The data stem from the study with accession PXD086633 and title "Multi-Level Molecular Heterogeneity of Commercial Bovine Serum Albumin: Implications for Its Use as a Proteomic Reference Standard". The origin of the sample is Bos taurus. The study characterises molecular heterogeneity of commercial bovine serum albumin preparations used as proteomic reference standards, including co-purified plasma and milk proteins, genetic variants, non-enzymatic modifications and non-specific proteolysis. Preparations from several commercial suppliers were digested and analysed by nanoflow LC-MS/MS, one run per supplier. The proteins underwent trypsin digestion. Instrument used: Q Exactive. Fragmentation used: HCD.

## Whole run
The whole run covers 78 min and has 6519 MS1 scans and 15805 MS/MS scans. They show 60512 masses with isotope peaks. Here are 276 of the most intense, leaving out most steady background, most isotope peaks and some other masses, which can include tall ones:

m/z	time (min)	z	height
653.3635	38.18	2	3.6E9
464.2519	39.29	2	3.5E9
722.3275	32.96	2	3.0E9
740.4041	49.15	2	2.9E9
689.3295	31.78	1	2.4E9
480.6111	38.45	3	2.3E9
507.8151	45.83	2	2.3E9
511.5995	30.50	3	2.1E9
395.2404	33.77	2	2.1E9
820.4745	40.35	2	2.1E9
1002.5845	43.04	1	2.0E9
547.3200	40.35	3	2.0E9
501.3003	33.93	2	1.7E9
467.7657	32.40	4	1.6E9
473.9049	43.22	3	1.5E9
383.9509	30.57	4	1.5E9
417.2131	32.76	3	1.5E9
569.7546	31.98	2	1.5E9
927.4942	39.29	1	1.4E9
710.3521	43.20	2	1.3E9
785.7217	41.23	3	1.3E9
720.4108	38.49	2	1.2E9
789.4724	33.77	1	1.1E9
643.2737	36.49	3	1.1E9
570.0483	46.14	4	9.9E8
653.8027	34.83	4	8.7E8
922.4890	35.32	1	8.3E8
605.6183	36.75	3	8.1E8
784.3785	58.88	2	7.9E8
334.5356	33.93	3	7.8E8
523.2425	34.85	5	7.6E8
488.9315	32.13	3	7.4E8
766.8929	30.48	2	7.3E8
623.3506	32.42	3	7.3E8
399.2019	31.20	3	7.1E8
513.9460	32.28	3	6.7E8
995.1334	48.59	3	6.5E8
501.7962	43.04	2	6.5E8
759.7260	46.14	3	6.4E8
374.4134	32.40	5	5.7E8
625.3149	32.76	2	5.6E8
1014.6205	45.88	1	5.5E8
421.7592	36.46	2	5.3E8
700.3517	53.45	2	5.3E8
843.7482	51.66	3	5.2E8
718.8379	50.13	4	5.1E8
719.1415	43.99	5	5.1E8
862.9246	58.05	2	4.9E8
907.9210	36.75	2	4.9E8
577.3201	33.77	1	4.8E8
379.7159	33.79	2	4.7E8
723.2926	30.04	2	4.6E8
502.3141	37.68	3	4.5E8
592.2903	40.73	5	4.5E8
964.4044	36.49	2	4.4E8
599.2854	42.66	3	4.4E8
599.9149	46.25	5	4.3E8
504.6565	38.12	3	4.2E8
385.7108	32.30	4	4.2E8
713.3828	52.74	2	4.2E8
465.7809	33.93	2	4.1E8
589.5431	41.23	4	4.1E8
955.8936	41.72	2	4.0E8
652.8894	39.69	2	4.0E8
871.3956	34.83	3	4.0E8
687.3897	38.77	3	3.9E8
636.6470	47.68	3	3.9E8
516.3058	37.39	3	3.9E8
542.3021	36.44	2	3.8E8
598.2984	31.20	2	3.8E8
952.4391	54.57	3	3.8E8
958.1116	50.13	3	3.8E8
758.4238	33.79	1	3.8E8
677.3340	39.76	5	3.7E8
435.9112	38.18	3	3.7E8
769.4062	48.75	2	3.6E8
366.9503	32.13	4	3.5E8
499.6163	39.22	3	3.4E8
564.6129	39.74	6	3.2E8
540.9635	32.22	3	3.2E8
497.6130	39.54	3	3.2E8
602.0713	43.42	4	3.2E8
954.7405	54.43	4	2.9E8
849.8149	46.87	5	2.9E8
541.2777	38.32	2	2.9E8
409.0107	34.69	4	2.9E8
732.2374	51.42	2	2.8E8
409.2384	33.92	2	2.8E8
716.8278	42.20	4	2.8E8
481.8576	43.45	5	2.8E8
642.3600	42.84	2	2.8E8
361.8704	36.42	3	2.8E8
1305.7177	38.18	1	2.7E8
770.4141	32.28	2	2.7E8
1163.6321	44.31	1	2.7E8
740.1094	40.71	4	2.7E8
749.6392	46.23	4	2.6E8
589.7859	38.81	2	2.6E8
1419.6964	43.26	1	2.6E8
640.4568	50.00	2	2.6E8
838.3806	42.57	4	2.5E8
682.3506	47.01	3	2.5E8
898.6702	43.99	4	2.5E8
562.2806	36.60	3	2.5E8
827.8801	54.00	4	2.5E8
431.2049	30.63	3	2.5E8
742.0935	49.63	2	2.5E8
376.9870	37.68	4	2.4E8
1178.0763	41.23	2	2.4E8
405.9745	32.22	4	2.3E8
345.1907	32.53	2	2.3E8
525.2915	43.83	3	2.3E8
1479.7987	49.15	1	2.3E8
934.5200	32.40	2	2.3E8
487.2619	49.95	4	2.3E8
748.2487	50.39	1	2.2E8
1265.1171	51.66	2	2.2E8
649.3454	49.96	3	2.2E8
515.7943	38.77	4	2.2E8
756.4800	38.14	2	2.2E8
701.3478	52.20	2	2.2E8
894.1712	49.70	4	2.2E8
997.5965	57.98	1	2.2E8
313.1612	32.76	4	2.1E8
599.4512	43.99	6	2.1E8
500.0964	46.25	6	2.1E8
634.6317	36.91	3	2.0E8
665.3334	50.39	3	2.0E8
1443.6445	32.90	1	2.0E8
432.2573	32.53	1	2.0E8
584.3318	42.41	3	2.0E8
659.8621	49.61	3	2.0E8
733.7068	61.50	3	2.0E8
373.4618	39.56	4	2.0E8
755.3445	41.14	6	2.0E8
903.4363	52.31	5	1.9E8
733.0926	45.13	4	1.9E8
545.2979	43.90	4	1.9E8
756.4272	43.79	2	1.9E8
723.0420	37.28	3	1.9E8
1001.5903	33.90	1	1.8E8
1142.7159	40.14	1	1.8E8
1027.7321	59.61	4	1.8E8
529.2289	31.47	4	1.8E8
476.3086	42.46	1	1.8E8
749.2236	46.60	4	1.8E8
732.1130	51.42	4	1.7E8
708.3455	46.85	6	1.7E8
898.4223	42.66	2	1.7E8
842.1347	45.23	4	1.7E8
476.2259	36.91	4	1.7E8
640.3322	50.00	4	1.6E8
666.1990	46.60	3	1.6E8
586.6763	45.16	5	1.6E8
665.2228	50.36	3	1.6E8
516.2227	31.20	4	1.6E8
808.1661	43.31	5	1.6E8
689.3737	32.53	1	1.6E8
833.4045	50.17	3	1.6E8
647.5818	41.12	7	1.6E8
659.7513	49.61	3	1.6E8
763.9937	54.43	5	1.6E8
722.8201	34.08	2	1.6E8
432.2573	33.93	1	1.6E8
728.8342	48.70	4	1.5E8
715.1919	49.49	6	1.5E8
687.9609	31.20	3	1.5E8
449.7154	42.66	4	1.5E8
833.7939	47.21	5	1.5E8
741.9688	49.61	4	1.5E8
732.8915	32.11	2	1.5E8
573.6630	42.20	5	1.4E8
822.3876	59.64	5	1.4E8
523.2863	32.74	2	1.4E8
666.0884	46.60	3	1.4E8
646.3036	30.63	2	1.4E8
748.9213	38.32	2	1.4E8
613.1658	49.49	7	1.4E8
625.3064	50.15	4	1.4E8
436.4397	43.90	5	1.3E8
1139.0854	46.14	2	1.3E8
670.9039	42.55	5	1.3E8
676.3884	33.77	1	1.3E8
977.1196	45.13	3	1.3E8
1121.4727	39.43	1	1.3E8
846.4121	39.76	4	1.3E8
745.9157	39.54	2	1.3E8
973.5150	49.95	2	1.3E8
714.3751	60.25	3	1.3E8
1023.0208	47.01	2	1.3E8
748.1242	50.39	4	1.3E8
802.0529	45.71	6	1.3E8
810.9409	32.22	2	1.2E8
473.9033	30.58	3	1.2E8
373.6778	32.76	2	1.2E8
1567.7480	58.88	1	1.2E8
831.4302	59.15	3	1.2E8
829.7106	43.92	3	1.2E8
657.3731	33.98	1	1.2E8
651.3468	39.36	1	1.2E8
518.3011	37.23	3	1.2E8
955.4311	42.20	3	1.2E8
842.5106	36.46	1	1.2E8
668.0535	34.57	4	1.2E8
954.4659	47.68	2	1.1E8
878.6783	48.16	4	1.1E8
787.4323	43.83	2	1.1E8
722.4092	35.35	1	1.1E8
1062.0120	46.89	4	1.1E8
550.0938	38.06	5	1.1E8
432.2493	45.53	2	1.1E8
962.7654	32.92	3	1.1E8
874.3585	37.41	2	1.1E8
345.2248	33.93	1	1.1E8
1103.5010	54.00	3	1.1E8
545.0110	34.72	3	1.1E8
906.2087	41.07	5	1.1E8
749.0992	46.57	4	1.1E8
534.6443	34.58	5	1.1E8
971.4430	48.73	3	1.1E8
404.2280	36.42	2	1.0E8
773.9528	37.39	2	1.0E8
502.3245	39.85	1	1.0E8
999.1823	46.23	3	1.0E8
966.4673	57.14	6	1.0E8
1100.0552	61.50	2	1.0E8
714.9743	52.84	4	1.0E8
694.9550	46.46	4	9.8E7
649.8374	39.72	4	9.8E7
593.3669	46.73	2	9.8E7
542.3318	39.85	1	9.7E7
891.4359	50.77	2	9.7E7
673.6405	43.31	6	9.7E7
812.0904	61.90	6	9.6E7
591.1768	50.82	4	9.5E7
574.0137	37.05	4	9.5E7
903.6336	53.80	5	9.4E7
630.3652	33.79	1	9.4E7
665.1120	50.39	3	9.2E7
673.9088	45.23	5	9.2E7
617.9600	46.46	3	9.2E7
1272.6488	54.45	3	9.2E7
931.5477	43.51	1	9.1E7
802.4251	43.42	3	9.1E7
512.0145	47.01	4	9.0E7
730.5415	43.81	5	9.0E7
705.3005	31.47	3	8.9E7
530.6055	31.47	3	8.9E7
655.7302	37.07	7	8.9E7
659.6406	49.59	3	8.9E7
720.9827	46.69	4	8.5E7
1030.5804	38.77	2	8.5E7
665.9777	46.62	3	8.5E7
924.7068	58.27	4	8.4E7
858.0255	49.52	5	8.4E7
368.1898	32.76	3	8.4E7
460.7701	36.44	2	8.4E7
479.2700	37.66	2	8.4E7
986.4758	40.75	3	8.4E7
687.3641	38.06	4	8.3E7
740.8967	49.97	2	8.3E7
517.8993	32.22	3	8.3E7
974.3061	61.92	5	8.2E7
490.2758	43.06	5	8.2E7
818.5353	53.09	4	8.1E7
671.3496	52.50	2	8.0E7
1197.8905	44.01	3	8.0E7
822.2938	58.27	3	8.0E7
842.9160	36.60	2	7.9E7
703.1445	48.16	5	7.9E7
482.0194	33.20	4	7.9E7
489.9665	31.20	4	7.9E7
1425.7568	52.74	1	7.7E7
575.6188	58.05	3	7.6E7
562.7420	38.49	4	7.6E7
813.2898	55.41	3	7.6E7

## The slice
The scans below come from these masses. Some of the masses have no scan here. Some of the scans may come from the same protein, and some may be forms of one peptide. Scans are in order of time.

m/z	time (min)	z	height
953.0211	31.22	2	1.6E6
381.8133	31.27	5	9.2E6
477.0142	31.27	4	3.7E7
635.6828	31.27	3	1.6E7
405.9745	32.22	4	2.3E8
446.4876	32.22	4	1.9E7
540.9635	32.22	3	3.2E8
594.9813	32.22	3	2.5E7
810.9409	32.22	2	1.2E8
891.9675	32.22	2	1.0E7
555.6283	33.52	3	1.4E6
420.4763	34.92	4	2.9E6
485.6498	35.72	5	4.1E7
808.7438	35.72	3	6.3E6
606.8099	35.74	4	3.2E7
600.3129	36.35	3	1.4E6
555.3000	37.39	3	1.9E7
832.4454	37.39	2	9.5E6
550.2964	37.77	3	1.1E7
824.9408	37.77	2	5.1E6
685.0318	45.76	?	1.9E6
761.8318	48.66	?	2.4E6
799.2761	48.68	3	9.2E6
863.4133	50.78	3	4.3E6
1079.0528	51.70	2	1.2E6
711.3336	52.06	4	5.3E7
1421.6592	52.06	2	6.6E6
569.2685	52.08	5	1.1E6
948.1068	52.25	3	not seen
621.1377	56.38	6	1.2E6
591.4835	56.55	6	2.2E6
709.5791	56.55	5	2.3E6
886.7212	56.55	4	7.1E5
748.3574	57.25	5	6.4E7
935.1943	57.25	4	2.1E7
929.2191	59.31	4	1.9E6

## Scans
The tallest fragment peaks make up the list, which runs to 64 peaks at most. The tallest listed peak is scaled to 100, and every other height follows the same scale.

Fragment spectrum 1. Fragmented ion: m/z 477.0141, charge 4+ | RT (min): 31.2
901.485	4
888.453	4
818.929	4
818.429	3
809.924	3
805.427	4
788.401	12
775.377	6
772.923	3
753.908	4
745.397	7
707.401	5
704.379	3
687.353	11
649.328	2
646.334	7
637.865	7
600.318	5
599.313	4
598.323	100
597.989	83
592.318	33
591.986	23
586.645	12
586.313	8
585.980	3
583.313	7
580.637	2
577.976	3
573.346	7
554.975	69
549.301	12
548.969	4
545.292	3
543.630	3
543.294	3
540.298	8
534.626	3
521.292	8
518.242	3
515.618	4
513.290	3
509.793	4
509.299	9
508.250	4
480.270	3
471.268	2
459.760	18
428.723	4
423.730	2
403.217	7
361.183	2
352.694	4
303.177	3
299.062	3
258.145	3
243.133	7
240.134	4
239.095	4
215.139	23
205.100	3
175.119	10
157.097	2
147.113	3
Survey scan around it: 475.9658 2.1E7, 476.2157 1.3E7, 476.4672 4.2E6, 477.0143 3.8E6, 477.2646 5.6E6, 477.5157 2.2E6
Top candidate: IETMREKVLTSSARQR (prob. 99%)
From: a variant or close relative of Albumin (ALB, P02769)
Fragment matches:
m/z 175.119: y1
m/z 215.139: a2
m/z 240.134: internal EK-H2O
m/z 243.133: b2
m/z 258.145: internal EK
m/z 303.177: y2
m/z 352.694: y6^2
m/z 403.217: y7^2
m/z 459.760: y8^2
m/z 509.299: y9^2
m/z 513.290: y4-NH3
m/z 518.242: internal ETMR
m/z 521.292: y13^3
m/z 554.975: y14^3
m/z 573.346: y10^2
m/z 597.989: y15^3
m/z 598.323: y15^3 M+1
m/z 600.318: y5-NH3
m/z 637.865: y11^2
m/z 687.353: y6-NH3
m/z 704.379: y6
m/z 707.401: y12-NH3^2
m/z 772.923: y13-NH3^2
m/z 788.401: y7-NH3
m/z 805.427: y7
m/z 888.453: b7
m/z 901.485: y8-NH3

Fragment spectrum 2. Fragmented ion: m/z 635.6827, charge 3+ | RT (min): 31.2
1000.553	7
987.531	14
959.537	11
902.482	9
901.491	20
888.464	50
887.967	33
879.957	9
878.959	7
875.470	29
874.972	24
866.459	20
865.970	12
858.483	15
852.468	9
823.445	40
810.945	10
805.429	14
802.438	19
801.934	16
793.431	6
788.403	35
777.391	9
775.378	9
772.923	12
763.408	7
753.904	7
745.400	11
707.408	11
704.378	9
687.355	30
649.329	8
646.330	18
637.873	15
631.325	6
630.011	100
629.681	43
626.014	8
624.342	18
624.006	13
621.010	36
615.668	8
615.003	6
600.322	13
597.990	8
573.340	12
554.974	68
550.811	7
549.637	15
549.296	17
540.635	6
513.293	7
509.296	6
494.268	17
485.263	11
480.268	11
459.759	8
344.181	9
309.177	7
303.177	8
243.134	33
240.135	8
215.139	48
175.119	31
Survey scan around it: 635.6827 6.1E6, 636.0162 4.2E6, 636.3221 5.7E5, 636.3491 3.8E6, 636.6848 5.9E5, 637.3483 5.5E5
The same neutral mass as scan 1, in a different charge state and at about the same time. Recurring here: that scan's y2, y6, y7, y8^2, y9^2, y10^2, y14^3 and y15^3.
Top candidate: IETMREKVLTSSARQR (prob. 99%)
From: a variant or close relative of Albumin (ALB, P02769)
Fragment matches:
m/z 175.119: y1
m/z 215.139: a2
m/z 243.134: b2
m/z 303.177: y2
m/z 309.177: y5^2
m/z 344.181: b3
m/z 459.759: y8^2
m/z 485.263: b8-H2O^2
m/z 494.268: b8^2
m/z 509.296: y9^2
m/z 513.293: y4-NH3
m/z 550.811: b9^2
m/z 554.974: y14^3
m/z 573.340: y10^2
m/z 597.990: y15^3
m/z 600.322: y5-NH3
m/z 629.681: parent-H2O^3
m/z 630.011: parent-NH3^3
m/z 631.325: b5
m/z 687.355: y6-NH3
m/z 704.378: y6
m/z 707.408: y12-NH3^2
m/z 772.923: y13-NH3^2
m/z 788.403: y7-NH3
m/z 793.431: b14-NH3^2
m/z 801.934: b14^2
m/z 802.438: b14^2 M+1
m/z 805.429: y7
m/z 823.445: y14-NH3^2
m/z 865.970: b15^2
m/z 887.967: y15-NH3^2
m/z 888.464: b7
m/z 901.491: y8-NH3
m/z 959.537: a8
m/z 987.531: b8
m/z 1000.553: y9-NH3

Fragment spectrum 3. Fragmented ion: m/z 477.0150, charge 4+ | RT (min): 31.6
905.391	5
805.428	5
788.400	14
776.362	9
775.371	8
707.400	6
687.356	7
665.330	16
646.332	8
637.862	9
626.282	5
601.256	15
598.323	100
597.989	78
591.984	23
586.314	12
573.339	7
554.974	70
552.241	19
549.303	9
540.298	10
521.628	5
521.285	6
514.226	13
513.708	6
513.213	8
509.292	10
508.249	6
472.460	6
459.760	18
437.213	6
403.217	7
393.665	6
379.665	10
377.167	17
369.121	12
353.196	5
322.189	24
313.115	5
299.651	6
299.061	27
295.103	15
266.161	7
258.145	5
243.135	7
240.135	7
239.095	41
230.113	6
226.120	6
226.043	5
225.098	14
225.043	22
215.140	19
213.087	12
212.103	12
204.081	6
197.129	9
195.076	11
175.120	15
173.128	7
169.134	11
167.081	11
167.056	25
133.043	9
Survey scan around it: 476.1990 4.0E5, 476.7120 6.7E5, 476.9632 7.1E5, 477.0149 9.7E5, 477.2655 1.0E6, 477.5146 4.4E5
The same precursor as scan 1 and at about the same time. Shared peaks include scan 1's y7, y7^2, y8^2, y9^2, y10^2, y11^2, y14^3 and y15^3.
Top candidate: IETMREKVLTSSARQR (prob. 99%)
From: a variant or close relative of Albumin (ALB, P02769)
Fragment matches:
m/z 175.120: y1
m/z 215.140: a2
m/z 243.135: b2
m/z 403.217: y7^2
m/z 459.760: y8^2
m/z 509.292: y9^2
m/z 554.974: y14^3
m/z 573.339: y10^2
m/z 597.989: y15^3
m/z 598.323: y15^3 M+1
m/z 637.862: y11^2
m/z 687.356: y6-NH3
m/z 707.400: y12-NH3^2
m/z 788.400: y7-NH3
m/z 805.428: y7

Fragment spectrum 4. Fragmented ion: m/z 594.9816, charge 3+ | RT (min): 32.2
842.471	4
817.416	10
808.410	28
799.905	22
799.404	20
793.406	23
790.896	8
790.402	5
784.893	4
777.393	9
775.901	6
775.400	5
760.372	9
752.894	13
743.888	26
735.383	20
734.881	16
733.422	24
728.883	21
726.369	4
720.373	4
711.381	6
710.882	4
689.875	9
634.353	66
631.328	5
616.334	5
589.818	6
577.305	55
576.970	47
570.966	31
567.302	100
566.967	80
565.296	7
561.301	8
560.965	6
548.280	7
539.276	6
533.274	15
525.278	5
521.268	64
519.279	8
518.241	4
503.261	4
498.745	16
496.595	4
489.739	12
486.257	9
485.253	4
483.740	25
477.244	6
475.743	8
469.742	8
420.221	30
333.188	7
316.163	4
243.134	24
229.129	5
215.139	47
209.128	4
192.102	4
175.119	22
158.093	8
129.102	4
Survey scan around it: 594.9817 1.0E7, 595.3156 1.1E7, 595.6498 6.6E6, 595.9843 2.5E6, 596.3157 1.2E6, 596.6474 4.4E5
Compared with scan 2, this peptide measures about 122.10 Da lighter. Shared peaks include that scan's b2, b5 and y1.
Top candidate: IETMREK[Hex]VLTSSAR (prob. 90%)
From: a variant or close relative of Albumin (ALB, P02769)
Fragment matches:
m/z 158.093: y1-NH3
m/z 175.119: y1
m/z 215.139: a2
m/z 229.129: y2-NH3
m/z 243.134: b2
m/z 316.163: b5^2
m/z 333.188: y3
m/z 420.221: y4
m/z 503.261: y5-H2O
m/z 518.241: internal ETMR
m/z 521.268: y5
m/z 631.328: b5
m/z 634.353: y6
m/z 711.381: y11-H2O^2
m/z 733.422: y7
m/z 760.372: b6

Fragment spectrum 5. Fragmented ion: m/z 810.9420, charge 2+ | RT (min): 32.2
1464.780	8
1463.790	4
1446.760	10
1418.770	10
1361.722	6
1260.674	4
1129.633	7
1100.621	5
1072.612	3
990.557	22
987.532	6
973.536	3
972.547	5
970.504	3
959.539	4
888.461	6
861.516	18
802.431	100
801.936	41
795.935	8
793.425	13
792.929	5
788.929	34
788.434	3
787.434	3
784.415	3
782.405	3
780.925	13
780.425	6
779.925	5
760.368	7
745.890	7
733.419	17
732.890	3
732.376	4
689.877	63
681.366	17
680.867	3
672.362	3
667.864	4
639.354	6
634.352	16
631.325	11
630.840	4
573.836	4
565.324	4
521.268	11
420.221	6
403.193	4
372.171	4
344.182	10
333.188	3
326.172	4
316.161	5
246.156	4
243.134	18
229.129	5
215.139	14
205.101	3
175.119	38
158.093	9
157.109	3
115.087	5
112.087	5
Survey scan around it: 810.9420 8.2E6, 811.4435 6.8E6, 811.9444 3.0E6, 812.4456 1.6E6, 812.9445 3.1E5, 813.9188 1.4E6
Relative to scan 4, this peptide measures about 162.05 Da lighter. Shared peaks include scan 4's b5, b6, y1, y3, y4, y5, y6 and y7.
Top candidate: IETMREKVLTSSAR (prob. 99%)
From: a variant or close relative of Albumin (ALB, P02769)
Fragment matches:
m/z 112.087: imm R-NH3
m/z 157.109: y1-H2O
m/z 158.093: y1-NH3
m/z 175.119: y1
m/z 215.139: a2
m/z 229.129: y2-NH3
m/z 243.134: b2
m/z 246.156: y2
m/z 316.161: y3-NH3
m/z 326.172: b3-H2O
m/z 333.188: y3
m/z 344.182: b3
m/z 403.193: y4-NH3
m/z 420.221: y4
m/z 521.268: y5
m/z 565.324: y10-NH3^2
m/z 573.836: y10^2
m/z 630.840: y11-NH3^2
m/z 631.325: b5
m/z 634.352: y6
m/z 639.354: y11^2
m/z 680.867: y12-H2O^2
m/z 681.366: y12-NH3^2
m/z 689.877: y12^2
m/z 732.376: a6
m/z 733.419: y7
m/z 745.890: y13-NH3^2
m/z 760.368: b6
m/z 801.936: parent-H2O^2
m/z 802.431: parent-NH3^2
m/z 861.516: y8
m/z 888.461: b7
m/z 959.539: a8
m/z 970.504: b8-NH3
m/z 972.547: y9-H2O
m/z 973.536: y9-NH3
m/z 987.532: b8
m/z 990.557: y9
m/z 1072.612: a9
m/z 1100.621: b9
m/z 1129.633: y10-NH3
m/z 1260.674: y11-NH3
m/z 1361.722: y12-NH3
m/z 1418.770: a13
m/z 1446.760: b13

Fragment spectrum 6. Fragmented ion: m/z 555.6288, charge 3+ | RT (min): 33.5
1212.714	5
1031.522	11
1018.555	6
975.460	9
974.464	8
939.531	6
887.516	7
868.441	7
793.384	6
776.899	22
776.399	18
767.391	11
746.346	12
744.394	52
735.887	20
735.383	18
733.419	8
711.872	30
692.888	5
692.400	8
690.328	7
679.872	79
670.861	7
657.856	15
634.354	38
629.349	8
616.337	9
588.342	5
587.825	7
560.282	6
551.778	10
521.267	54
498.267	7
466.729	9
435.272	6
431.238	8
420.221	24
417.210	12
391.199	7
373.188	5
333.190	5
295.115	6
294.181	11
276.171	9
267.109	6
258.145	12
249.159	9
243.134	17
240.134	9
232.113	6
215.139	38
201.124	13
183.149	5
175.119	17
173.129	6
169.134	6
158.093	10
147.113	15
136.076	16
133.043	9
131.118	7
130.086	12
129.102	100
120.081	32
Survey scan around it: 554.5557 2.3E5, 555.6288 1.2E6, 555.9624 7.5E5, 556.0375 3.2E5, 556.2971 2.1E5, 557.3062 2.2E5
Relative to scan 5, this peptide measures about 44.00 Da heavier. The peaks in common include scan 5's b2, y1, y3, y4, y5, y6 and y7. Moved by the same mass, divided by the ion's charge: scan 5's b8 to 1031.522, y12^2 to 711.872.
Top candidate: IETM[Oxidation]REK[Formyl]VLTSSAR (prob. 85%)
From: a variant or close relative of Albumin (ALB, P02769)
Fragment matches:
m/z 158.093: y1-NH3
m/z 175.119: y1
m/z 215.139: a2
m/z 243.134: b2
m/z 333.190: y3
m/z 420.221: y4
m/z 466.729: b7^2
m/z 521.267: y5
m/z 587.825: y10^2
m/z 616.337: y6-H2O
m/z 634.354: y6
m/z 679.872: y12-CH4SO^2
m/z 711.872: y12^2
m/z 733.419: y7
m/z 744.394: y13-CH4SO^2
m/z 767.391: y13-H2O^2
m/z 776.399: y13^2
m/z 776.899: y13^2 M+1
m/z 1018.555: y9
m/z 1031.522: b8

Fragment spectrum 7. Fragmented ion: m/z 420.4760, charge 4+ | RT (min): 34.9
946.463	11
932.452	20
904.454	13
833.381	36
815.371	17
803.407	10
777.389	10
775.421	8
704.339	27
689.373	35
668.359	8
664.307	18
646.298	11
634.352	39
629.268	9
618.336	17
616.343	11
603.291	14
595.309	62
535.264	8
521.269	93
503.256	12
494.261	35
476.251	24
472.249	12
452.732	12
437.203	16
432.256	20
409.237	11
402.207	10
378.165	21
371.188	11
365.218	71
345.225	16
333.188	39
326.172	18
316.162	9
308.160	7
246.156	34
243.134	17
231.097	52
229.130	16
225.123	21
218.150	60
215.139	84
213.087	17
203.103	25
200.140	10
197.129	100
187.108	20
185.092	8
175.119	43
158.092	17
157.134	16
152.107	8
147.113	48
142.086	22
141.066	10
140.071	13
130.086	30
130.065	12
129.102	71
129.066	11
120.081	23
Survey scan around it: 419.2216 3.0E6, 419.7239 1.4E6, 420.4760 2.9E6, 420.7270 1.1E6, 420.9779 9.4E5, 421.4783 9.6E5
Against scan 5, the neutral mass is about 58.01 Da heavier. Shared peaks include scan 5's b2, y1, y2, y3, y5 and y6. Shifted by that mass, divided by the ion's charge: scan 5's b7 to 946.463, y11^2 to 668.359.
Top candidate: IETMREK[Carboxymethyl]VLTSSAR (prob. 65%)
From: a variant or close relative of Albumin (ALB, P02769), if the peptide is right
Fragment matches:
m/z 158.092: y1-NH3
m/z 175.119: y1
m/z 215.139: a2
m/z 225.123: b2-H2O
m/z 229.130: y2-NH3
m/z 243.134: b2
m/z 246.156: y2
m/z 316.162: b5^2
m/z 326.172: b3-H2O
m/z 333.188: y3
m/z 402.207: y4-H2O
m/z 472.249: internal REK[Carboxymethyl]
m/z 503.256: y5-H2O
m/z 521.269: y5
m/z 603.291: internal MREK[Carboxymethyl]
m/z 616.343: y6-H2O
m/z 634.352: y6
m/z 668.359: y11^2
m/z 946.463: b7

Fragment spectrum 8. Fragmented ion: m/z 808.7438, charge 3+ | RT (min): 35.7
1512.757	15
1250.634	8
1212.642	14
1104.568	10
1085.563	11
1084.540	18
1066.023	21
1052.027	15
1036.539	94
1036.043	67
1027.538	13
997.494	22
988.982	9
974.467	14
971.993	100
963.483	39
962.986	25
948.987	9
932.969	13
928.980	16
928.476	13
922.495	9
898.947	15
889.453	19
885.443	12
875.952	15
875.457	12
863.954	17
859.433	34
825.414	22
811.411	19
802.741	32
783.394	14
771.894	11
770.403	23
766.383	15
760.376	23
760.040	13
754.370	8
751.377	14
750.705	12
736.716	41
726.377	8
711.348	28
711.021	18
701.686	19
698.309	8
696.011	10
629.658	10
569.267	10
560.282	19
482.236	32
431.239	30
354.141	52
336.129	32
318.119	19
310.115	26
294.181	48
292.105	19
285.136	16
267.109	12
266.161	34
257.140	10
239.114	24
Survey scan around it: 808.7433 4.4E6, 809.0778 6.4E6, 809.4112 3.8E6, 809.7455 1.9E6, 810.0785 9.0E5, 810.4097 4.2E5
Top candidate: DTHKSEIAHRFKDLGEEHFK (prob. 99%)
From: Albumin (ALB, P02769)
Fragment matches:
m/z 239.114: internal TH
m/z 266.161: internal HK
m/z 267.109: internal EH
m/z 285.136: b5^2
m/z 294.181: y2
m/z 336.129: b3-H2O
m/z 354.141: b3
m/z 431.239: y3
m/z 482.236: b4
m/z 560.282: y4
m/z 569.267: b5
m/z 698.309: b6
m/z 736.716: y18^3
m/z 770.403: y19^3
m/z 771.894: y12^2
m/z 783.394: b13^2
m/z 802.741: parent-H2O^3
m/z 859.433: y7
m/z 863.954: y14^2
m/z 928.476: y15^2
m/z 928.980: y15^2 M+1
m/z 932.969: b16^2
m/z 962.986: y16-H2O^2
m/z 963.483: y16-NH3^2
m/z 971.993: y16^2
m/z 974.467: y8
m/z 988.982: b17-NH3^2
m/z 997.494: b17^2
m/z 1036.043: y17^2
m/z 1036.539: y17^2 M+1
m/z 1066.023: b18^2
m/z 1084.540: y9-H2O
m/z 1104.568: y18^2

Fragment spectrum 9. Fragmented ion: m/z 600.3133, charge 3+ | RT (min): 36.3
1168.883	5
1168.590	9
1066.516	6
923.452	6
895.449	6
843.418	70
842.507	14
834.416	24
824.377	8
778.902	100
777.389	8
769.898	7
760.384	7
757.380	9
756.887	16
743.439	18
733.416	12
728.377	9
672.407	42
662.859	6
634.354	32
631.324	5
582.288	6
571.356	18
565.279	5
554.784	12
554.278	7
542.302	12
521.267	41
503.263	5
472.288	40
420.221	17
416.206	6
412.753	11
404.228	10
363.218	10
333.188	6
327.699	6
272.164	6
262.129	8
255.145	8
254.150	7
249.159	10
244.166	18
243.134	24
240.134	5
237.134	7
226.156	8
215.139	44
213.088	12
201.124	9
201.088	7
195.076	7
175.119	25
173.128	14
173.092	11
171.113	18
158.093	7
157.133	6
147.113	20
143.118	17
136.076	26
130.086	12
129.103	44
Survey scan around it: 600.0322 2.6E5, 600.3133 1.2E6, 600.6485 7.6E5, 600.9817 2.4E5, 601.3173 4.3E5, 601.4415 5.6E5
Relative to scan 4, the neutral mass is about 16.00 Da heavier. Recurring here: scan 4's b2, y1, y3, y4, y5, y6 and y7.
Top candidate: IETM[Oxidation]REK[Hex]VLTSSAR (prob. 85%)
From: a variant or close relative of Albumin (ALB, P02769)
Fragment matches:
m/z 158.093: y1-NH3
m/z 175.119: y1
m/z 215.139: a2
m/z 243.134: b2
m/z 333.188: y3
m/z 420.221: y4
m/z 503.263: y5-H2O
m/z 521.267: y5
m/z 631.324: b9-NH3^2
m/z 634.354: y6
m/z 728.377: y11^2
m/z 733.416: y7
m/z 769.898: y12-H2O^2
m/z 777.389: b12^2
m/z 778.902: y12^2
m/z 834.416: y13-H2O^2
m/z 843.418: y13^2
m/z 1066.516: b7

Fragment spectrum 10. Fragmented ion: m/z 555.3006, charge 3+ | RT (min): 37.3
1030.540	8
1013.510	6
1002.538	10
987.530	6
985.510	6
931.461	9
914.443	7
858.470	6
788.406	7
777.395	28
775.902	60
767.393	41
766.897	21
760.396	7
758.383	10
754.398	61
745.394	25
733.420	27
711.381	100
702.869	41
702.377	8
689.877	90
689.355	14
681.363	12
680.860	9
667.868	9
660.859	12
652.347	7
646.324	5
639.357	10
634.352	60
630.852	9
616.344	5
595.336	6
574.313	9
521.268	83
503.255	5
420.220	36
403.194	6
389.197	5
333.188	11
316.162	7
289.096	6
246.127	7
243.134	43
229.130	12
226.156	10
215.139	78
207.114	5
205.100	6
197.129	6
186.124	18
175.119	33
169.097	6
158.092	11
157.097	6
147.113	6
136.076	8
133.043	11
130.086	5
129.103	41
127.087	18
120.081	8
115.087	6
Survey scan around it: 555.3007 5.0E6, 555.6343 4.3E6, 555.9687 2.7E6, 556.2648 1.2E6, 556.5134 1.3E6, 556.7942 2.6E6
Compared with scan 5, the neutral mass is about 43.01 Da heavier. The peaks in common include that scan's b2, y1, y3, y4, y5, y6 and y7. Moved by the same mass, divided by the ion's charge: that scan's b7 to 931.461, b8 to 1030.540, y10^2 to 595.336, y11^2 to 660.859, y12^2 to 711.381.
Top candidate: IETMREK[Carbamyl]VLTSSAR (prob. 80%)
From: a variant or close relative of Albumin (ALB, P02769), if the peptide is right
Fragment matches:
m/z 158.092: y1-NH3
m/z 175.119: y1
m/z 215.139: a2
m/z 229.130: y2-NH3
m/z 243.134: b2
m/z 316.162: b5^2
m/z 333.188: y3
m/z 389.197: internal TMR
m/z 403.194: y4-NH3
m/z 420.220: y4
m/z 503.255: y5-H2O
m/z 521.268: y5
m/z 595.336: y10^2
m/z 616.344: y6-H2O
m/z 634.352: y6
m/z 652.347: y11-NH3^2
m/z 660.859: y11^2
m/z 702.377: y12-H2O^2
m/z 702.869: y12-NH3^2
m/z 711.381: y12^2
m/z 733.420: y7
m/z 745.394: b13^2
m/z 766.897: y13-H2O^2
m/z 767.393: y13-NH3^2
m/z 775.902: y13^2
m/z 914.443: b7-NH3
m/z 931.461: b7
m/z 1002.538: a8
m/z 1013.510: b8-NH3
m/z 1030.540: b8

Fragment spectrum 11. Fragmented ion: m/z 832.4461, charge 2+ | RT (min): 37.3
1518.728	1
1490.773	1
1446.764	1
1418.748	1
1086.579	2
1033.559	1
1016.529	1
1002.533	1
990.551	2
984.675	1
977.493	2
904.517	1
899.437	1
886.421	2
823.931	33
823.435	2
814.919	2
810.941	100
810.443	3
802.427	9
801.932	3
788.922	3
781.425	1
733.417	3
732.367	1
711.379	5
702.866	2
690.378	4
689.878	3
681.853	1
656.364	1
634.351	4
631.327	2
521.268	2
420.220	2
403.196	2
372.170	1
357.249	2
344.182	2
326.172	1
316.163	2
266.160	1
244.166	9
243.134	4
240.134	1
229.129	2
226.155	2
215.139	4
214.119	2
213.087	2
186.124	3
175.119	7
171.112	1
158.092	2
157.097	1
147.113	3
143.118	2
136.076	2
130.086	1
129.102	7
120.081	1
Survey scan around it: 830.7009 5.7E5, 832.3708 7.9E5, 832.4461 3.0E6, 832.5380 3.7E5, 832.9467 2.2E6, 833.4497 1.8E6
Relative to scan 5, the neutral mass is about 43.01 Da heavier. The peaks in common include that scan's b2, b3, b5, y1, y4, y5, y6 and y7. Moved by the same mass, divided by the ion's charge: that scan's y8 to 904.517, y9 to 1033.559, y12^2 to 711.379.
Top candidate: IETMREK[Carbamyl]VLTSSAR (prob. 90%)
From: a variant or close relative of Albumin (ALB, P02769)
Fragment matches:
m/z 158.092: y1-NH3
m/z 175.119: y1
m/z 215.139: a2
m/z 229.129: y2-NH3
m/z 243.134: b2
m/z 316.163: y3-NH3
m/z 326.172: b3-H2O
m/z 344.182: b3
m/z 403.196: y4-NH3
m/z 420.220: y4
m/z 521.268: y5
m/z 631.327: b5
m/z 634.351: y6
m/z 702.866: y12-NH3^2
m/z 711.379: y12^2
m/z 733.417: y7
m/z 823.435: parent-H2O^2
m/z 823.931: parent-NH3^2
m/z 904.517: y8
m/z 1016.529: y9-NH3
m/z 1033.559: y9
m/z 1418.748: b12

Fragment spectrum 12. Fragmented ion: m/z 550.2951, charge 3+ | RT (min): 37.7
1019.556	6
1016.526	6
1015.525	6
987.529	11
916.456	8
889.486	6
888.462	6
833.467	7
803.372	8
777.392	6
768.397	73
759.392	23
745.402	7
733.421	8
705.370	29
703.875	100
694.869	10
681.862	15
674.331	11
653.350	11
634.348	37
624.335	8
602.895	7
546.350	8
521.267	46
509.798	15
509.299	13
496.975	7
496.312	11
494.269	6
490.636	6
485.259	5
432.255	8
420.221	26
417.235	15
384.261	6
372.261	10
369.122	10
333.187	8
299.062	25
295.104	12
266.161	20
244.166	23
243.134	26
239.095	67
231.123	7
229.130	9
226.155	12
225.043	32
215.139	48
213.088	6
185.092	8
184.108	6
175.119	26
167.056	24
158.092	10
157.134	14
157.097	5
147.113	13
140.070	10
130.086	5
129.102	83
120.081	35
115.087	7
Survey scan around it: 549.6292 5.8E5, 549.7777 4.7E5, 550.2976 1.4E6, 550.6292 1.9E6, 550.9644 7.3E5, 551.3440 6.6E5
Against scan 6, this peptide measures about 16.00 Da lighter. The peaks in common include that scan's b2, y1, y3, y4, y5, y6 and y7. Moved by the same mass, divided by the ion's charge: that scan's b8 to 1015.525, y12^2 to 703.875, y13^2 to 768.397.
Top candidate: IETMREK[Formyl]VLTSSAR (prob. 85%)
From: a variant or close relative of Albumin (ALB, P02769)
Fragment matches:
m/z 158.092: y1-NH3
m/z 175.119: y1
m/z 215.139: a2
m/z 229.130: y2-NH3
m/z 243.134: b2
m/z 333.187: y3
m/z 420.221: y4
m/z 521.267: y5
m/z 634.348: y6
m/z 653.350: y11^2
m/z 694.869: y12-H2O^2
m/z 703.875: y12^2
m/z 733.421: y7
m/z 759.392: y13-H2O^2
m/z 768.397: y13^2
m/z 888.462: a7
m/z 916.456: b7
m/z 987.529: a8
m/z 1015.525: b8
m/z 1016.526: b8 M+1

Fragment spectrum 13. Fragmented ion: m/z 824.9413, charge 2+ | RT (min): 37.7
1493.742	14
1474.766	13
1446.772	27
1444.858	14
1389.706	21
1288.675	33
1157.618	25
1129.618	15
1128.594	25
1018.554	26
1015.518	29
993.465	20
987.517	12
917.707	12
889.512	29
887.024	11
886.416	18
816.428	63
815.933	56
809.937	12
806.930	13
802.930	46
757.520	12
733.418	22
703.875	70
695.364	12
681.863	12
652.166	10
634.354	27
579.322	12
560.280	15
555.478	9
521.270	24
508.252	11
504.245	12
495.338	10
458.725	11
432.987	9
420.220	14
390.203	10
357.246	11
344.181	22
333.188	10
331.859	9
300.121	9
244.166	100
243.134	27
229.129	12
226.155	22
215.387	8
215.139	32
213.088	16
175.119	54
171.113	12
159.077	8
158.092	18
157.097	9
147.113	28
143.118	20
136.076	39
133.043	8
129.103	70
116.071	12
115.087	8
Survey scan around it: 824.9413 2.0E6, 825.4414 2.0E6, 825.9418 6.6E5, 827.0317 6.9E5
Same neutral mass as scan 12, in a different charge state and at about the same time. Shared peaks include that scan's b8, y1, y3, y4, y5, y6, y7 and y12^2.
Top candidate: IETMREK[Formyl]VLTSSAR (prob. 90%)
From: a variant or close relative of Albumin (ALB, P02769)
Fragment matches:
m/z 158.092: y1-NH3
m/z 159.077: internal SA
m/z 175.119: y1
m/z 215.139: a2
m/z 229.129: y2-NH3
m/z 243.134: b2
m/z 333.188: y3
m/z 344.181: b3
m/z 420.220: y4
m/z 458.725: b7^2
m/z 504.245: y5-NH3
m/z 521.270: y5
m/z 579.322: y10-NH3^2
m/z 634.354: y6
m/z 695.364: y12-NH3^2
m/z 703.875: y12^2
m/z 733.418: y7
m/z 815.933: parent-H2O^2
m/z 816.428: parent-NH3^2
m/z 889.512: y8
m/z 1015.518: b8
m/z 1018.554: y9
m/z 1128.594: b9
m/z 1157.618: y10-NH3
m/z 1288.675: y11-NH3
m/z 1389.706: y12-NH3
m/z 1446.772: a13
m/z 1474.766: b13

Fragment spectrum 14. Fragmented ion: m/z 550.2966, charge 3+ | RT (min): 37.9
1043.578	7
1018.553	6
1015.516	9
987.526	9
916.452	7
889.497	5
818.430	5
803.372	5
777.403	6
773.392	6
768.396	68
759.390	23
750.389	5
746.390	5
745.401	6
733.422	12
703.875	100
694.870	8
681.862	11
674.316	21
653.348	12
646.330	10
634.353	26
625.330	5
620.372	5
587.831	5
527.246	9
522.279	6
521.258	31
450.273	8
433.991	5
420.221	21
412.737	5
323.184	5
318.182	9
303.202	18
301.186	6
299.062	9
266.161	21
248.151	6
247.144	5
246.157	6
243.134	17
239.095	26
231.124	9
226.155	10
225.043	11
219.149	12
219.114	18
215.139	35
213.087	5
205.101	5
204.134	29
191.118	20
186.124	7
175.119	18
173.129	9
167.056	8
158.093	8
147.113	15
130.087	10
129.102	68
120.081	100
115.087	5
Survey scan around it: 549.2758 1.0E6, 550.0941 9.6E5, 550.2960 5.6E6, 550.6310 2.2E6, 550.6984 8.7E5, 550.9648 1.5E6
The same neutral mass as scan 13, at another charge and at about the same time. Recurring here: that scan's b2, b8, y1, y4, y6, y7, y9 and y12^2.
Top candidate: IETMREK[Formyl]VLTSSAR (prob. 85%)
From: a variant or close relative of Albumin (ALB, P02769)
Fragment matches:
m/z 158.093: y1-NH3
m/z 175.119: y1
m/z 215.139: a2
m/z 243.134: b2
m/z 246.157: y2
m/z 420.221: y4
m/z 587.831: y10^2
m/z 634.353: y6
m/z 653.348: y11^2
m/z 694.870: y12-H2O^2
m/z 703.875: y12^2
m/z 733.422: y7
m/z 759.390: y13-H2O^2
m/z 768.396: y13^2
m/z 916.452: b7
m/z 987.526: a8
m/z 1015.516: b8
m/z 1018.553: y9

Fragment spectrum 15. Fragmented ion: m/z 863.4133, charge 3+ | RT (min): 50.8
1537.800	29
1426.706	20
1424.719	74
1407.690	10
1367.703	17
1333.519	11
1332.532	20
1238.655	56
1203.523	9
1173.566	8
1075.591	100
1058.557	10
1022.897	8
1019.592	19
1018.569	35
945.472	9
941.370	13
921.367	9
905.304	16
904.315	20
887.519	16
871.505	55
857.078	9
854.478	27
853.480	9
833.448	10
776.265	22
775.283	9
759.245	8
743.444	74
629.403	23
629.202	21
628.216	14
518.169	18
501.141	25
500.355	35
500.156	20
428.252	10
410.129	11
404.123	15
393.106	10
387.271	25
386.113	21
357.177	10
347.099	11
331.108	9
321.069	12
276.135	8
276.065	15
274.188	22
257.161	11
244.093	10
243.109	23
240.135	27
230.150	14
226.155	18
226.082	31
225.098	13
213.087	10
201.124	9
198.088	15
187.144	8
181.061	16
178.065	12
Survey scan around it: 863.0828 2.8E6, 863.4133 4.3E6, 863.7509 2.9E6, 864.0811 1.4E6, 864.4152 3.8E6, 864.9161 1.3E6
Top candidate: QNC[Carbamidomethyl]DQFEKLGEYGFQNELIVR selected as M+1 (prob. 85%)
From: a variant or close relative of Albumin (ALB, P02769)
Fragment matches:
m/z 225.098: b2-H2O
m/z 226.082: b2-NH3
m/z 243.109: b2
m/z 244.093: internal DQ
m/z 257.161: y2-NH3
m/z 274.188: y2
m/z 276.065: internal C[Carbamidomethyl]D
m/z 276.135: internal QF
m/z 357.177: internal NEL
m/z 386.113: b3-NH3
m/z 387.271: y3
m/z 404.123: internal C[Carbamidomethyl]DQ
m/z 428.252: internal EKLG
m/z 500.156: b4-H2O
m/z 500.355: y4
m/z 501.141: b4-NH3
m/z 518.169: b4
m/z 628.216: b5-H2O
m/z 629.202: b5-NH3
m/z 629.403: y5
m/z 743.444: y6
m/z 775.283: b6-H2O
m/z 776.265: b6-NH3
m/z 833.448: y14^2
m/z 853.480: y7-H2O
m/z 854.478: y7-NH3
m/z 857.078: parent-H2O^3
m/z 871.505: y7
m/z 904.315: b7-H2O
m/z 905.304: b7-NH3
m/z 1018.569: y8
m/z 1058.557: y9-NH3
m/z 1075.591: y9
m/z 1203.523: b10-NH3
m/z 1238.655: y10
m/z 1367.703: y11
m/z 1407.690: y12-NH3
m/z 1424.719: y12
m/z 1537.800: y13

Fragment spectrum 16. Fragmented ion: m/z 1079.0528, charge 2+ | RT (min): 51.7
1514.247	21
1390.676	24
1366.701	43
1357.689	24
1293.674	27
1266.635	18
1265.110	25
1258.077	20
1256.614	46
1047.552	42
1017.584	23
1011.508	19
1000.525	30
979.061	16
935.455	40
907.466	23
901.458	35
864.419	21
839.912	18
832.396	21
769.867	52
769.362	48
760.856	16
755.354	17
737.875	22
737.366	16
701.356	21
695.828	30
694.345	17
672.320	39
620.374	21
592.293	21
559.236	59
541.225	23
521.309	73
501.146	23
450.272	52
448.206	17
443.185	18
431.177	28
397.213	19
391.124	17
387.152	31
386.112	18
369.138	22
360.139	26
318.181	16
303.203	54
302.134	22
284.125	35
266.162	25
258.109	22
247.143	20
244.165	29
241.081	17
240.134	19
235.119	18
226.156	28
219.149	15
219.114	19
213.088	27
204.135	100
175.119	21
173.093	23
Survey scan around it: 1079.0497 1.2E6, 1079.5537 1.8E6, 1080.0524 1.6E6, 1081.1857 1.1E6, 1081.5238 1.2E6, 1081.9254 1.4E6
Top candidate: ATEEQLKTVM[Oxidation]ENFVAFVGK (prob. 99%)
From: a variant or close relative of Albumin (ALB, P02769)
Fragment matches:
m/z 173.093: b2
m/z 204.135: y2
m/z 219.114: internal AF
m/z 219.149: internal FV-CO
m/z 247.143: internal FV
m/z 258.109: internal EQ
m/z 284.125: b3-H2O
m/z 302.134: b3
m/z 303.203: y3
m/z 318.181: internal FVA
m/z 360.139: internal TEE
m/z 369.138: internal EEQ-H2O
m/z 387.152: internal EEQ
m/z 431.177: b4
m/z 450.272: y4
m/z 521.309: y5
m/z 541.225: b5-H2O
m/z 559.236: b5
m/z 620.374: y6
m/z 672.320: b6
m/z 695.828: b12^2
m/z 760.856: b13-NH3^2
m/z 769.362: b13^2
m/z 769.867: b13^2 M+1
m/z 901.458: b8
m/z 1000.525: b9
m/z 1256.614: y11
m/z 1357.689: y12

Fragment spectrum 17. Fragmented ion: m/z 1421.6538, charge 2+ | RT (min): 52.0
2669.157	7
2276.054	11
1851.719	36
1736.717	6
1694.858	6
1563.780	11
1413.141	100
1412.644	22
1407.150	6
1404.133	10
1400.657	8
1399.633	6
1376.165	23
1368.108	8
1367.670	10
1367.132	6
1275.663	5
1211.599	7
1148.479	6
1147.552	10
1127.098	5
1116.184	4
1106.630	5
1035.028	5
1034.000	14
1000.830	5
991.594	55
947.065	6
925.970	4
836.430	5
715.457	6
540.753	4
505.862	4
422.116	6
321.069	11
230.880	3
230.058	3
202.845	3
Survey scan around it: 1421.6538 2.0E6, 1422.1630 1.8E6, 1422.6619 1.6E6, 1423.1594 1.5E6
Top candidate: C[Carbamidomethyl]C[Carbamidomethyl]TKPESERMPC[Carbamidomethyl]AEDYLSLILNR (prob. 90%)
From: a variant or close relative of Albumin (ALB, P02769)
Fragment matches:
m/z 321.069: b2
m/z 422.116: b3
m/z 715.457: y6
m/z 925.970: y15^2
m/z 991.594: y8
m/z 1034.000: y17^2
m/z 1106.630: y9
m/z 1148.479: b9
m/z 1412.644: parent-H2O^2
m/z 1413.141: parent-NH3^2
m/z 1563.780: y13
m/z 1736.717: b14
m/z 1851.719: b15
m/z 2276.054: y19-NH3

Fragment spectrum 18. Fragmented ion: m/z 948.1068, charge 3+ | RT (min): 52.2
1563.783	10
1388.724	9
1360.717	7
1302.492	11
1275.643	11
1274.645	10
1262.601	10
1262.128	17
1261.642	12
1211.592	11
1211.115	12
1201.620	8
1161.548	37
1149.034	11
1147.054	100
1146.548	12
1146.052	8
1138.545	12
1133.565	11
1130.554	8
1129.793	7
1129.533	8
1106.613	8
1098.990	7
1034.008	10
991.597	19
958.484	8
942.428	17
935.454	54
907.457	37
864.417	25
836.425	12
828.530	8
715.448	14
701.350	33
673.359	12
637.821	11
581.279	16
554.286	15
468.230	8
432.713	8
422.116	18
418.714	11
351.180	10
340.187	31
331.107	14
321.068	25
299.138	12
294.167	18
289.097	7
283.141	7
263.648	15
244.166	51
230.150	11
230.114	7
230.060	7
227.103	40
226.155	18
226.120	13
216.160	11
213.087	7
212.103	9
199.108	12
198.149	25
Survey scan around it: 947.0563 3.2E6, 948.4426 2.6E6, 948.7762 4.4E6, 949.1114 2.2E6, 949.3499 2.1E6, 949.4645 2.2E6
Same neutral mass as scan 17, at another charge and at about the same time. The peaks in common include that scan's b2, b3, y6, y8, y9, y13 and y17^2.
Top candidate: C[Carbamidomethyl]C[Carbamidomethyl]TKPESERMPC[Carbamidomethyl]AEDYLSLILNR (prob. 90%)
From: a variant or close relative of Albumin (ALB, P02769)
Fragment matches:
m/z 321.068: b2
m/z 422.116: b3
m/z 715.448: y6
m/z 828.530: y7
m/z 942.428: parent-NH3^3
m/z 991.597: y8
m/z 1034.008: y17^2
m/z 1106.613: y9
m/z 1138.545: y19-NH3^2
m/z 1147.054: y19^2
m/z 1211.115: y20^2
m/z 1261.642: y21^2
m/z 1563.783: y13

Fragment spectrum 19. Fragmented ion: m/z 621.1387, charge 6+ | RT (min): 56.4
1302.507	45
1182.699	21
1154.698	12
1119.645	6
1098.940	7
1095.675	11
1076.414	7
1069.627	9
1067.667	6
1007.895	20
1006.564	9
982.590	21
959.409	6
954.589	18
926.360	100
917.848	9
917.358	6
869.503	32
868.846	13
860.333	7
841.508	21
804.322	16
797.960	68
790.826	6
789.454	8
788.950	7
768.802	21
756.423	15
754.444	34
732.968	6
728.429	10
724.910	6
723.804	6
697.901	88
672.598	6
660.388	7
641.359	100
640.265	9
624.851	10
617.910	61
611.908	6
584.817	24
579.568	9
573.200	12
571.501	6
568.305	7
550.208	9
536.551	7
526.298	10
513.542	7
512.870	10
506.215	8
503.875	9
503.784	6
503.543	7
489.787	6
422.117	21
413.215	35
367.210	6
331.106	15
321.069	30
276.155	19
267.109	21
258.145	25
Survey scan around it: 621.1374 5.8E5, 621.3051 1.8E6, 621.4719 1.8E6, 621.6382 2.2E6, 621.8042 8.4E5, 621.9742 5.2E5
Top candidate: C[Carbamidomethyl]C[Carbamidomethyl]TKPESERMPC[Carbamidomethyl]AEDYLSLILNRLC[Carbamidomethyl]VLHEK (prob. 99%)
From: a variant or close relative of Albumin (ALB, P02769)
Fragment matches:
m/z 258.145: y2-H2O
m/z 267.109: internal HE
m/z 276.155: y2
m/z 321.069: b2
m/z 413.215: y3
m/z 422.117: b3
m/z 512.870: b12^3
m/z 526.298: y4
m/z 536.551: b13^3
m/z 550.208: b4
m/z 573.200: internal PC[Carbamidomethyl]AED
m/z 579.568: b14^3
m/z 584.817: y9^2
m/z 617.910: b15^3
m/z 640.265: b10^2
m/z 641.359: y10^2
m/z 697.901: y11^2
m/z 754.444: y12^2
m/z 768.802: b12^2
m/z 788.950: y13-H2O^2
m/z 789.454: y13-NH3^2
m/z 797.960: y13^2
m/z 804.322: b13^2
m/z 860.333: b14-NH3^2
m/z 868.846: b14^2
m/z 917.358: b15-H2O^2
m/z 917.848: b15-NH3^2
m/z 926.360: b15^2
m/z 1007.895: b16^2
m/z 1098.940: b18-H2O^2

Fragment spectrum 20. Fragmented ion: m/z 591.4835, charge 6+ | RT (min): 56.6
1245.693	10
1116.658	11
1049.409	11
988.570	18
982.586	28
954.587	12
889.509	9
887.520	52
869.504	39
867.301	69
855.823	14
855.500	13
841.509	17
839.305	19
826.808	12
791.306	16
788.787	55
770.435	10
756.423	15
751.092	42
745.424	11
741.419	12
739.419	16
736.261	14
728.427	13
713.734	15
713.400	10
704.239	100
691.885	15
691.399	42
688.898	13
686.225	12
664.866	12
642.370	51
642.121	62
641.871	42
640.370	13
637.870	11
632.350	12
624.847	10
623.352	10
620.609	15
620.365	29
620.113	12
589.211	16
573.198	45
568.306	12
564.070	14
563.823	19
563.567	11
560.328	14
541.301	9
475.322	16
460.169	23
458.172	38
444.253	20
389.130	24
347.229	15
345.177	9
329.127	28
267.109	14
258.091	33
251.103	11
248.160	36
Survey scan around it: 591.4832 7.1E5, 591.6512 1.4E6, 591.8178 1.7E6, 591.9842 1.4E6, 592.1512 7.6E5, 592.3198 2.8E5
Top candidate: MPC[Carbamidomethyl]AEDYLSLILNRLC[Carbamidomethyl]VLHEKTPVSEKVTK (prob. 99%)
From: a variant or close relative of Albumin (ALB, P02769)
Fragment matches:
m/z 248.160: y2
m/z 258.091: internal PC[Carbamidomethyl]
m/z 267.109: internal HE
m/z 329.127: internal PC[Carbamidomethyl]A
m/z 345.177: internal SEK
m/z 347.229: y3
m/z 389.130: b3
m/z 458.172: internal PC[Carbamidomethyl]AE
m/z 460.169: b4
m/z 475.322: y4
m/z 541.301: internal PVSEK
m/z 573.198: internal PC[Carbamidomethyl]AED
m/z 589.211: b5
m/z 623.352: y11^2
m/z 640.370: internal PVSEKV
m/z 686.225: b6-H2O
m/z 691.399: y6
m/z 691.885: y12^2
m/z 704.239: b6
m/z 713.400: y18^3
m/z 713.734: y18^3 M+1
m/z 736.261: internal PC[Carbamidomethyl]AEDY
m/z 739.419: y13-H2O^2
m/z 751.092: y19^3
m/z 788.787: y20^3
m/z 839.305: a7
m/z 867.301: b7
m/z 869.504: y8-H2O
m/z 887.520: y8
m/z 988.570: y9
m/z 1049.409: b9-H2O
m/z 1116.658: y10

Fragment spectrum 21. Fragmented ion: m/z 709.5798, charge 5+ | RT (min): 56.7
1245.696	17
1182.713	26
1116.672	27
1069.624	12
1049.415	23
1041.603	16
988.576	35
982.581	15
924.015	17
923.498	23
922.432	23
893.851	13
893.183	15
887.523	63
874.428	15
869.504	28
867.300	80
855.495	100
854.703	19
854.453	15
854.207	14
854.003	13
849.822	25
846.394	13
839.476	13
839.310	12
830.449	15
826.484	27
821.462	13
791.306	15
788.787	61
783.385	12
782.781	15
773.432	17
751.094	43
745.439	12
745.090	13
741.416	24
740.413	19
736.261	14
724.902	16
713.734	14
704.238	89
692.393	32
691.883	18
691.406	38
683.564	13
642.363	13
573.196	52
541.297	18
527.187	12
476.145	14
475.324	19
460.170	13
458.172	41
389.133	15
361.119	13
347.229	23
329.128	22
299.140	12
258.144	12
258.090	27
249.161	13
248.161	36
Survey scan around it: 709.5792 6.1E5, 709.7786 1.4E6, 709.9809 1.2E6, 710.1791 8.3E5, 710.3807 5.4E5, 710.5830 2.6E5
Same neutral mass as scan 20, at another charge and at about the same time. The peaks in common include that scan's y4, y6, y8, y9, y10, y12^2, y19^3 and y20^3.
Top candidate: MPC[Carbamidomethyl]AEDYLSLILNRLC[Carbamidomethyl]VLHEKTPVSEKVTK (prob. 99%)
From: a variant or close relative of Albumin (ALB, P02769)
Fragment matches:
m/z 248.161: y2
m/z 258.090: internal PC[Carbamidomethyl]
m/z 258.144: internal EK
m/z 329.128: internal PC[Carbamidomethyl]A
m/z 347.229: y3
m/z 361.119: internal C[Carbamidomethyl]AE
m/z 389.133: b3
m/z 458.172: internal PC[Carbamidomethyl]AE
m/z 460.170: b4
m/z 475.324: y4
m/z 476.145: internal C[Carbamidomethyl]AED
m/z 541.297: internal PVSEK
m/z 573.196: internal PC[Carbamidomethyl]AED
m/z 691.406: y6
m/z 691.883: y12^2
m/z 704.238: b6
m/z 736.261: internal PC[Carbamidomethyl]AEDY
m/z 751.094: y19^3
m/z 773.432: y7-NH3
m/z 788.787: y20^3
m/z 826.484: y21^3
m/z 839.310: a7
m/z 855.495: y22^3
m/z 867.300: b7
m/z 869.504: y8-H2O
m/z 887.523: y8
m/z 893.183: y23^3
m/z 988.576: y9
m/z 1049.415: b9-H2O
m/z 1116.672: y10
m/z 1245.696: y11

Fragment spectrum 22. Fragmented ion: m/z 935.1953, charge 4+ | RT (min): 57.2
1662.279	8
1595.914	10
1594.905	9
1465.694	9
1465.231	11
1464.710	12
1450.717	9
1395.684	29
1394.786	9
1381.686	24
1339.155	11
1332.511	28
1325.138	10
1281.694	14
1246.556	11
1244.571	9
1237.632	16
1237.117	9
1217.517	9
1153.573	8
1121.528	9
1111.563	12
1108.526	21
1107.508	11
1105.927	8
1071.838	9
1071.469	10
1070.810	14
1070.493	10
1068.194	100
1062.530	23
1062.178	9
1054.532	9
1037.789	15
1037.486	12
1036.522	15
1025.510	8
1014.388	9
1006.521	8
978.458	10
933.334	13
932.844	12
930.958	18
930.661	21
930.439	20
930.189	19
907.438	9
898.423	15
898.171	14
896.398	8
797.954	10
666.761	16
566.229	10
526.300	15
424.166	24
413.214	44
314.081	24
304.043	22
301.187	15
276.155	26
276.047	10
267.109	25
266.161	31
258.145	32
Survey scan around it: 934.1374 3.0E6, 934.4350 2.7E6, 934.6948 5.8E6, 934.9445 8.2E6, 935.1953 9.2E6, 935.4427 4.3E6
Compared with scan 19, this peptide measures about 15.96 Da heavier. The peaks in common include that scan's y2, y3, y4 and y13^2.
Top candidate: C[Carbamidomethyl]C[Carbamidomethyl]TKPESERM[Oxidation]PC[Carbamidomethyl]AEDYLSLILNRLC[Carbamidomethyl]VLHEK (prob. 60%)
From: a variant or close relative of Albumin (ALB, P02769), if the peptide is right
Fragment matches:
m/z 258.145: y2-H2O
m/z 276.155: y2
m/z 413.214: y3
m/z 526.300: y4
m/z 566.229: b9-NH3^2
m/z 797.954: y13^2
m/z 1281.694: y10
m/z 1394.786: y11
m/z 1594.905: y13
m/z 1595.914: y13 M+1

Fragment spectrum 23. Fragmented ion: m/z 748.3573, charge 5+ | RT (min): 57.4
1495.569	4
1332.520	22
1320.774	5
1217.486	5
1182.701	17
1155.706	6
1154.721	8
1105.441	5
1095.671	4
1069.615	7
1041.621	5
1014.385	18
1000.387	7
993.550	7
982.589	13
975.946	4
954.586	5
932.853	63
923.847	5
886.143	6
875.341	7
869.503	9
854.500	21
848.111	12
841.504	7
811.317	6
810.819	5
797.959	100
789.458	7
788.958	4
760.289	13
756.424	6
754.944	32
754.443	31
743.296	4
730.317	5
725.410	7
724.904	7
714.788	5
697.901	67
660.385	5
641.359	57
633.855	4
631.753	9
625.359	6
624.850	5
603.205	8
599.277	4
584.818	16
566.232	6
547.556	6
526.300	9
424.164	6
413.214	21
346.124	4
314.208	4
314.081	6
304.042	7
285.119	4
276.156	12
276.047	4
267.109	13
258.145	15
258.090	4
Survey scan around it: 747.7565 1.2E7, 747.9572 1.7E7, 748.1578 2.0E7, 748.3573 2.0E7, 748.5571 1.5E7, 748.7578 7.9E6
Against scan 19, this peptide measures about 15.96 Da heavier. The peaks in common include scan 19's y2, y3, y4, y9^2, y10^2, y11^2, y12^2 and y13^2.
Top candidate: C[Carbamidomethyl]C[Carbamidomethyl]TKPESERM[Oxidation]PC[Carbamidomethyl]AEDYLSLILNRLC[Carbamidomethyl]VLHEK (prob. 90%)
From: a variant or close relative of Albumin (ALB, P02769)
Fragment matches:
m/z 258.090: internal PC[Carbamidomethyl]
m/z 258.145: y2-H2O
m/z 267.109: internal HE
m/z 276.156: y2
m/z 314.208: internal LSL
m/z 346.124: internal ESE
m/z 413.214: y3
m/z 526.300: y4
m/z 566.232: b9-NH3^2
m/z 584.818: y9^2
m/z 599.277: internal PESER
m/z 641.359: y10^2
m/z 697.901: y11^2
m/z 754.443: y12^2
m/z 754.944: y12^2 M+1
m/z 788.958: y13-H2O^2
m/z 789.458: y13-H2O^2 M+1
m/z 797.959: y13^2
m/z 854.500: y14^2
m/z 993.550: y16^2

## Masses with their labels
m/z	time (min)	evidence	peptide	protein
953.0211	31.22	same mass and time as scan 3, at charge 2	IETMREKVLTSSARQR	a variant or close relative of ALB
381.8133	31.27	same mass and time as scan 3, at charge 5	IETMREKVLTSSARQR	a variant or close relative of ALB
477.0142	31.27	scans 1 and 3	IETMREKVLTSSARQR	a variant or close relative of ALB
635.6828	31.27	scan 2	IETMREKVLTSSARQR	a variant or close relative of ALB
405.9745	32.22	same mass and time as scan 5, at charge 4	IETMREKVLTSSAR	a variant or close relative of ALB
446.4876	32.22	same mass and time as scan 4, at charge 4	IETMREK[Hex]VLTSSAR	a variant or close relative of ALB
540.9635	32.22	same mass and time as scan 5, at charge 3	IETMREKVLTSSAR	a variant or close relative of ALB
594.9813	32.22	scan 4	IETMREK[Hex]VLTSSAR	a variant or close relative of ALB
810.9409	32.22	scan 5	IETMREKVLTSSAR	a variant or close relative of ALB
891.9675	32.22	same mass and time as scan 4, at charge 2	IETMREK[Hex]VLTSSAR	a variant or close relative of ALB
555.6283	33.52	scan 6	IETM[Oxidation]REK[Formyl]VLTSSAR	a variant or close relative of ALB
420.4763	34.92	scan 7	IETMREK[Carboxymethyl]VLTSSAR (uncertain)	a variant or close relative of ALB, if the peptide is right
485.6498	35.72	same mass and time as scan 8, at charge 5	DTHKSEIAHRFKDLGEEHFK	ALB
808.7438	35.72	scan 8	DTHKSEIAHRFKDLGEEHFK	ALB
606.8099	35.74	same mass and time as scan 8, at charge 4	DTHKSEIAHRFKDLGEEHFK	ALB
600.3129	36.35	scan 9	IETM[Oxidation]REK[Hex]VLTSSAR	a variant or close relative of ALB
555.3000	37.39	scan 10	IETMREK[Carbamyl]VLTSSAR (uncertain)	a variant or close relative of ALB, if the peptide is right
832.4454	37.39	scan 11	IETMREK[Carbamyl]VLTSSAR	a variant or close relative of ALB
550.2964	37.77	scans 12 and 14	IETMREK[Formyl]VLTSSAR	a variant or close relative of ALB
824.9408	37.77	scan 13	IETMREK[Formyl]VLTSSAR	a variant or close relative of ALB
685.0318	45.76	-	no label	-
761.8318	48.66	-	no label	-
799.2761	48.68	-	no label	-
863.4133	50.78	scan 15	QNC[Carbamidomethyl]DQFEKLGEYGFQNELIVR selected as M+1	a variant or close relative of ALB
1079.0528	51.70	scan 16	ATEEQLKTVM[Oxidation]ENFVAFVGK	a variant or close relative of ALB
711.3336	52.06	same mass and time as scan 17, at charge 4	C[Carbamidomethyl]C[Carbamidomethyl]TKPESERMPC[Carbamidomethyl]AEDYLSLILNR	a variant or close relative of ALB
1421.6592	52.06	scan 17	C[Carbamidomethyl]C[Carbamidomethyl]TKPESERMPC[Carbamidomethyl]AEDYLSLILNR	a variant or close relative of ALB
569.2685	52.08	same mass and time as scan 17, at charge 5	C[Carbamidomethyl]C[Carbamidomethyl]TKPESERMPC[Carbamidomethyl]AEDYLSLILNR	a variant or close relative of ALB
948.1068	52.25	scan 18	C[Carbamidomethyl]C[Carbamidomethyl]TKPESERMPC[Carbamidomethyl]AEDYLSLILNR	a variant or close relative of ALB
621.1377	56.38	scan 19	C[Carbamidomethyl]C[Carbamidomethyl]TKPESERMPC[Carbamidomethyl]AEDYLSLILNRLC[Carbamidomethyl]VLHEK	a variant or close relative of ALB
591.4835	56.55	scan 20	MPC[Carbamidomethyl]AEDYLSLILNRLC[Carbamidomethyl]VLHEKTPVSEKVTK	a variant or close relative of ALB
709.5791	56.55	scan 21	MPC[Carbamidomethyl]AEDYLSLILNRLC[Carbamidomethyl]VLHEKTPVSEKVTK	a variant or close relative of ALB
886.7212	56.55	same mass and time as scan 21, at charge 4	MPC[Carbamidomethyl]AEDYLSLILNRLC[Carbamidomethyl]VLHEKTPVSEKVTK	a variant or close relative of ALB
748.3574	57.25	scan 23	C[Carbamidomethyl]C[Carbamidomethyl]TKPESERM[Oxidation]PC[Carbamidomethyl]AEDYLSLILNRLC[Carbamidomethyl]VLHEK	a variant or close relative of ALB
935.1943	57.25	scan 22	C[Carbamidomethyl]C[Carbamidomethyl]TKPESERM[Oxidation]PC[Carbamidomethyl]AEDYLSLILNRLC[Carbamidomethyl]VLHEK (uncertain)	a variant or close relative of ALB, if the peptide is right
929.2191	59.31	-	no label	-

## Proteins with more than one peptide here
- Scans 1, 2, 3, 4, 5, 6, 8, 9, 11, 12, 13, 14, 15, 16, 17, 18, 19, 20, 21 and 23: 8 peptides of Albumin (ALB, P02769) or of its close relatives. Scans 7, 10 and 22 may belong here too.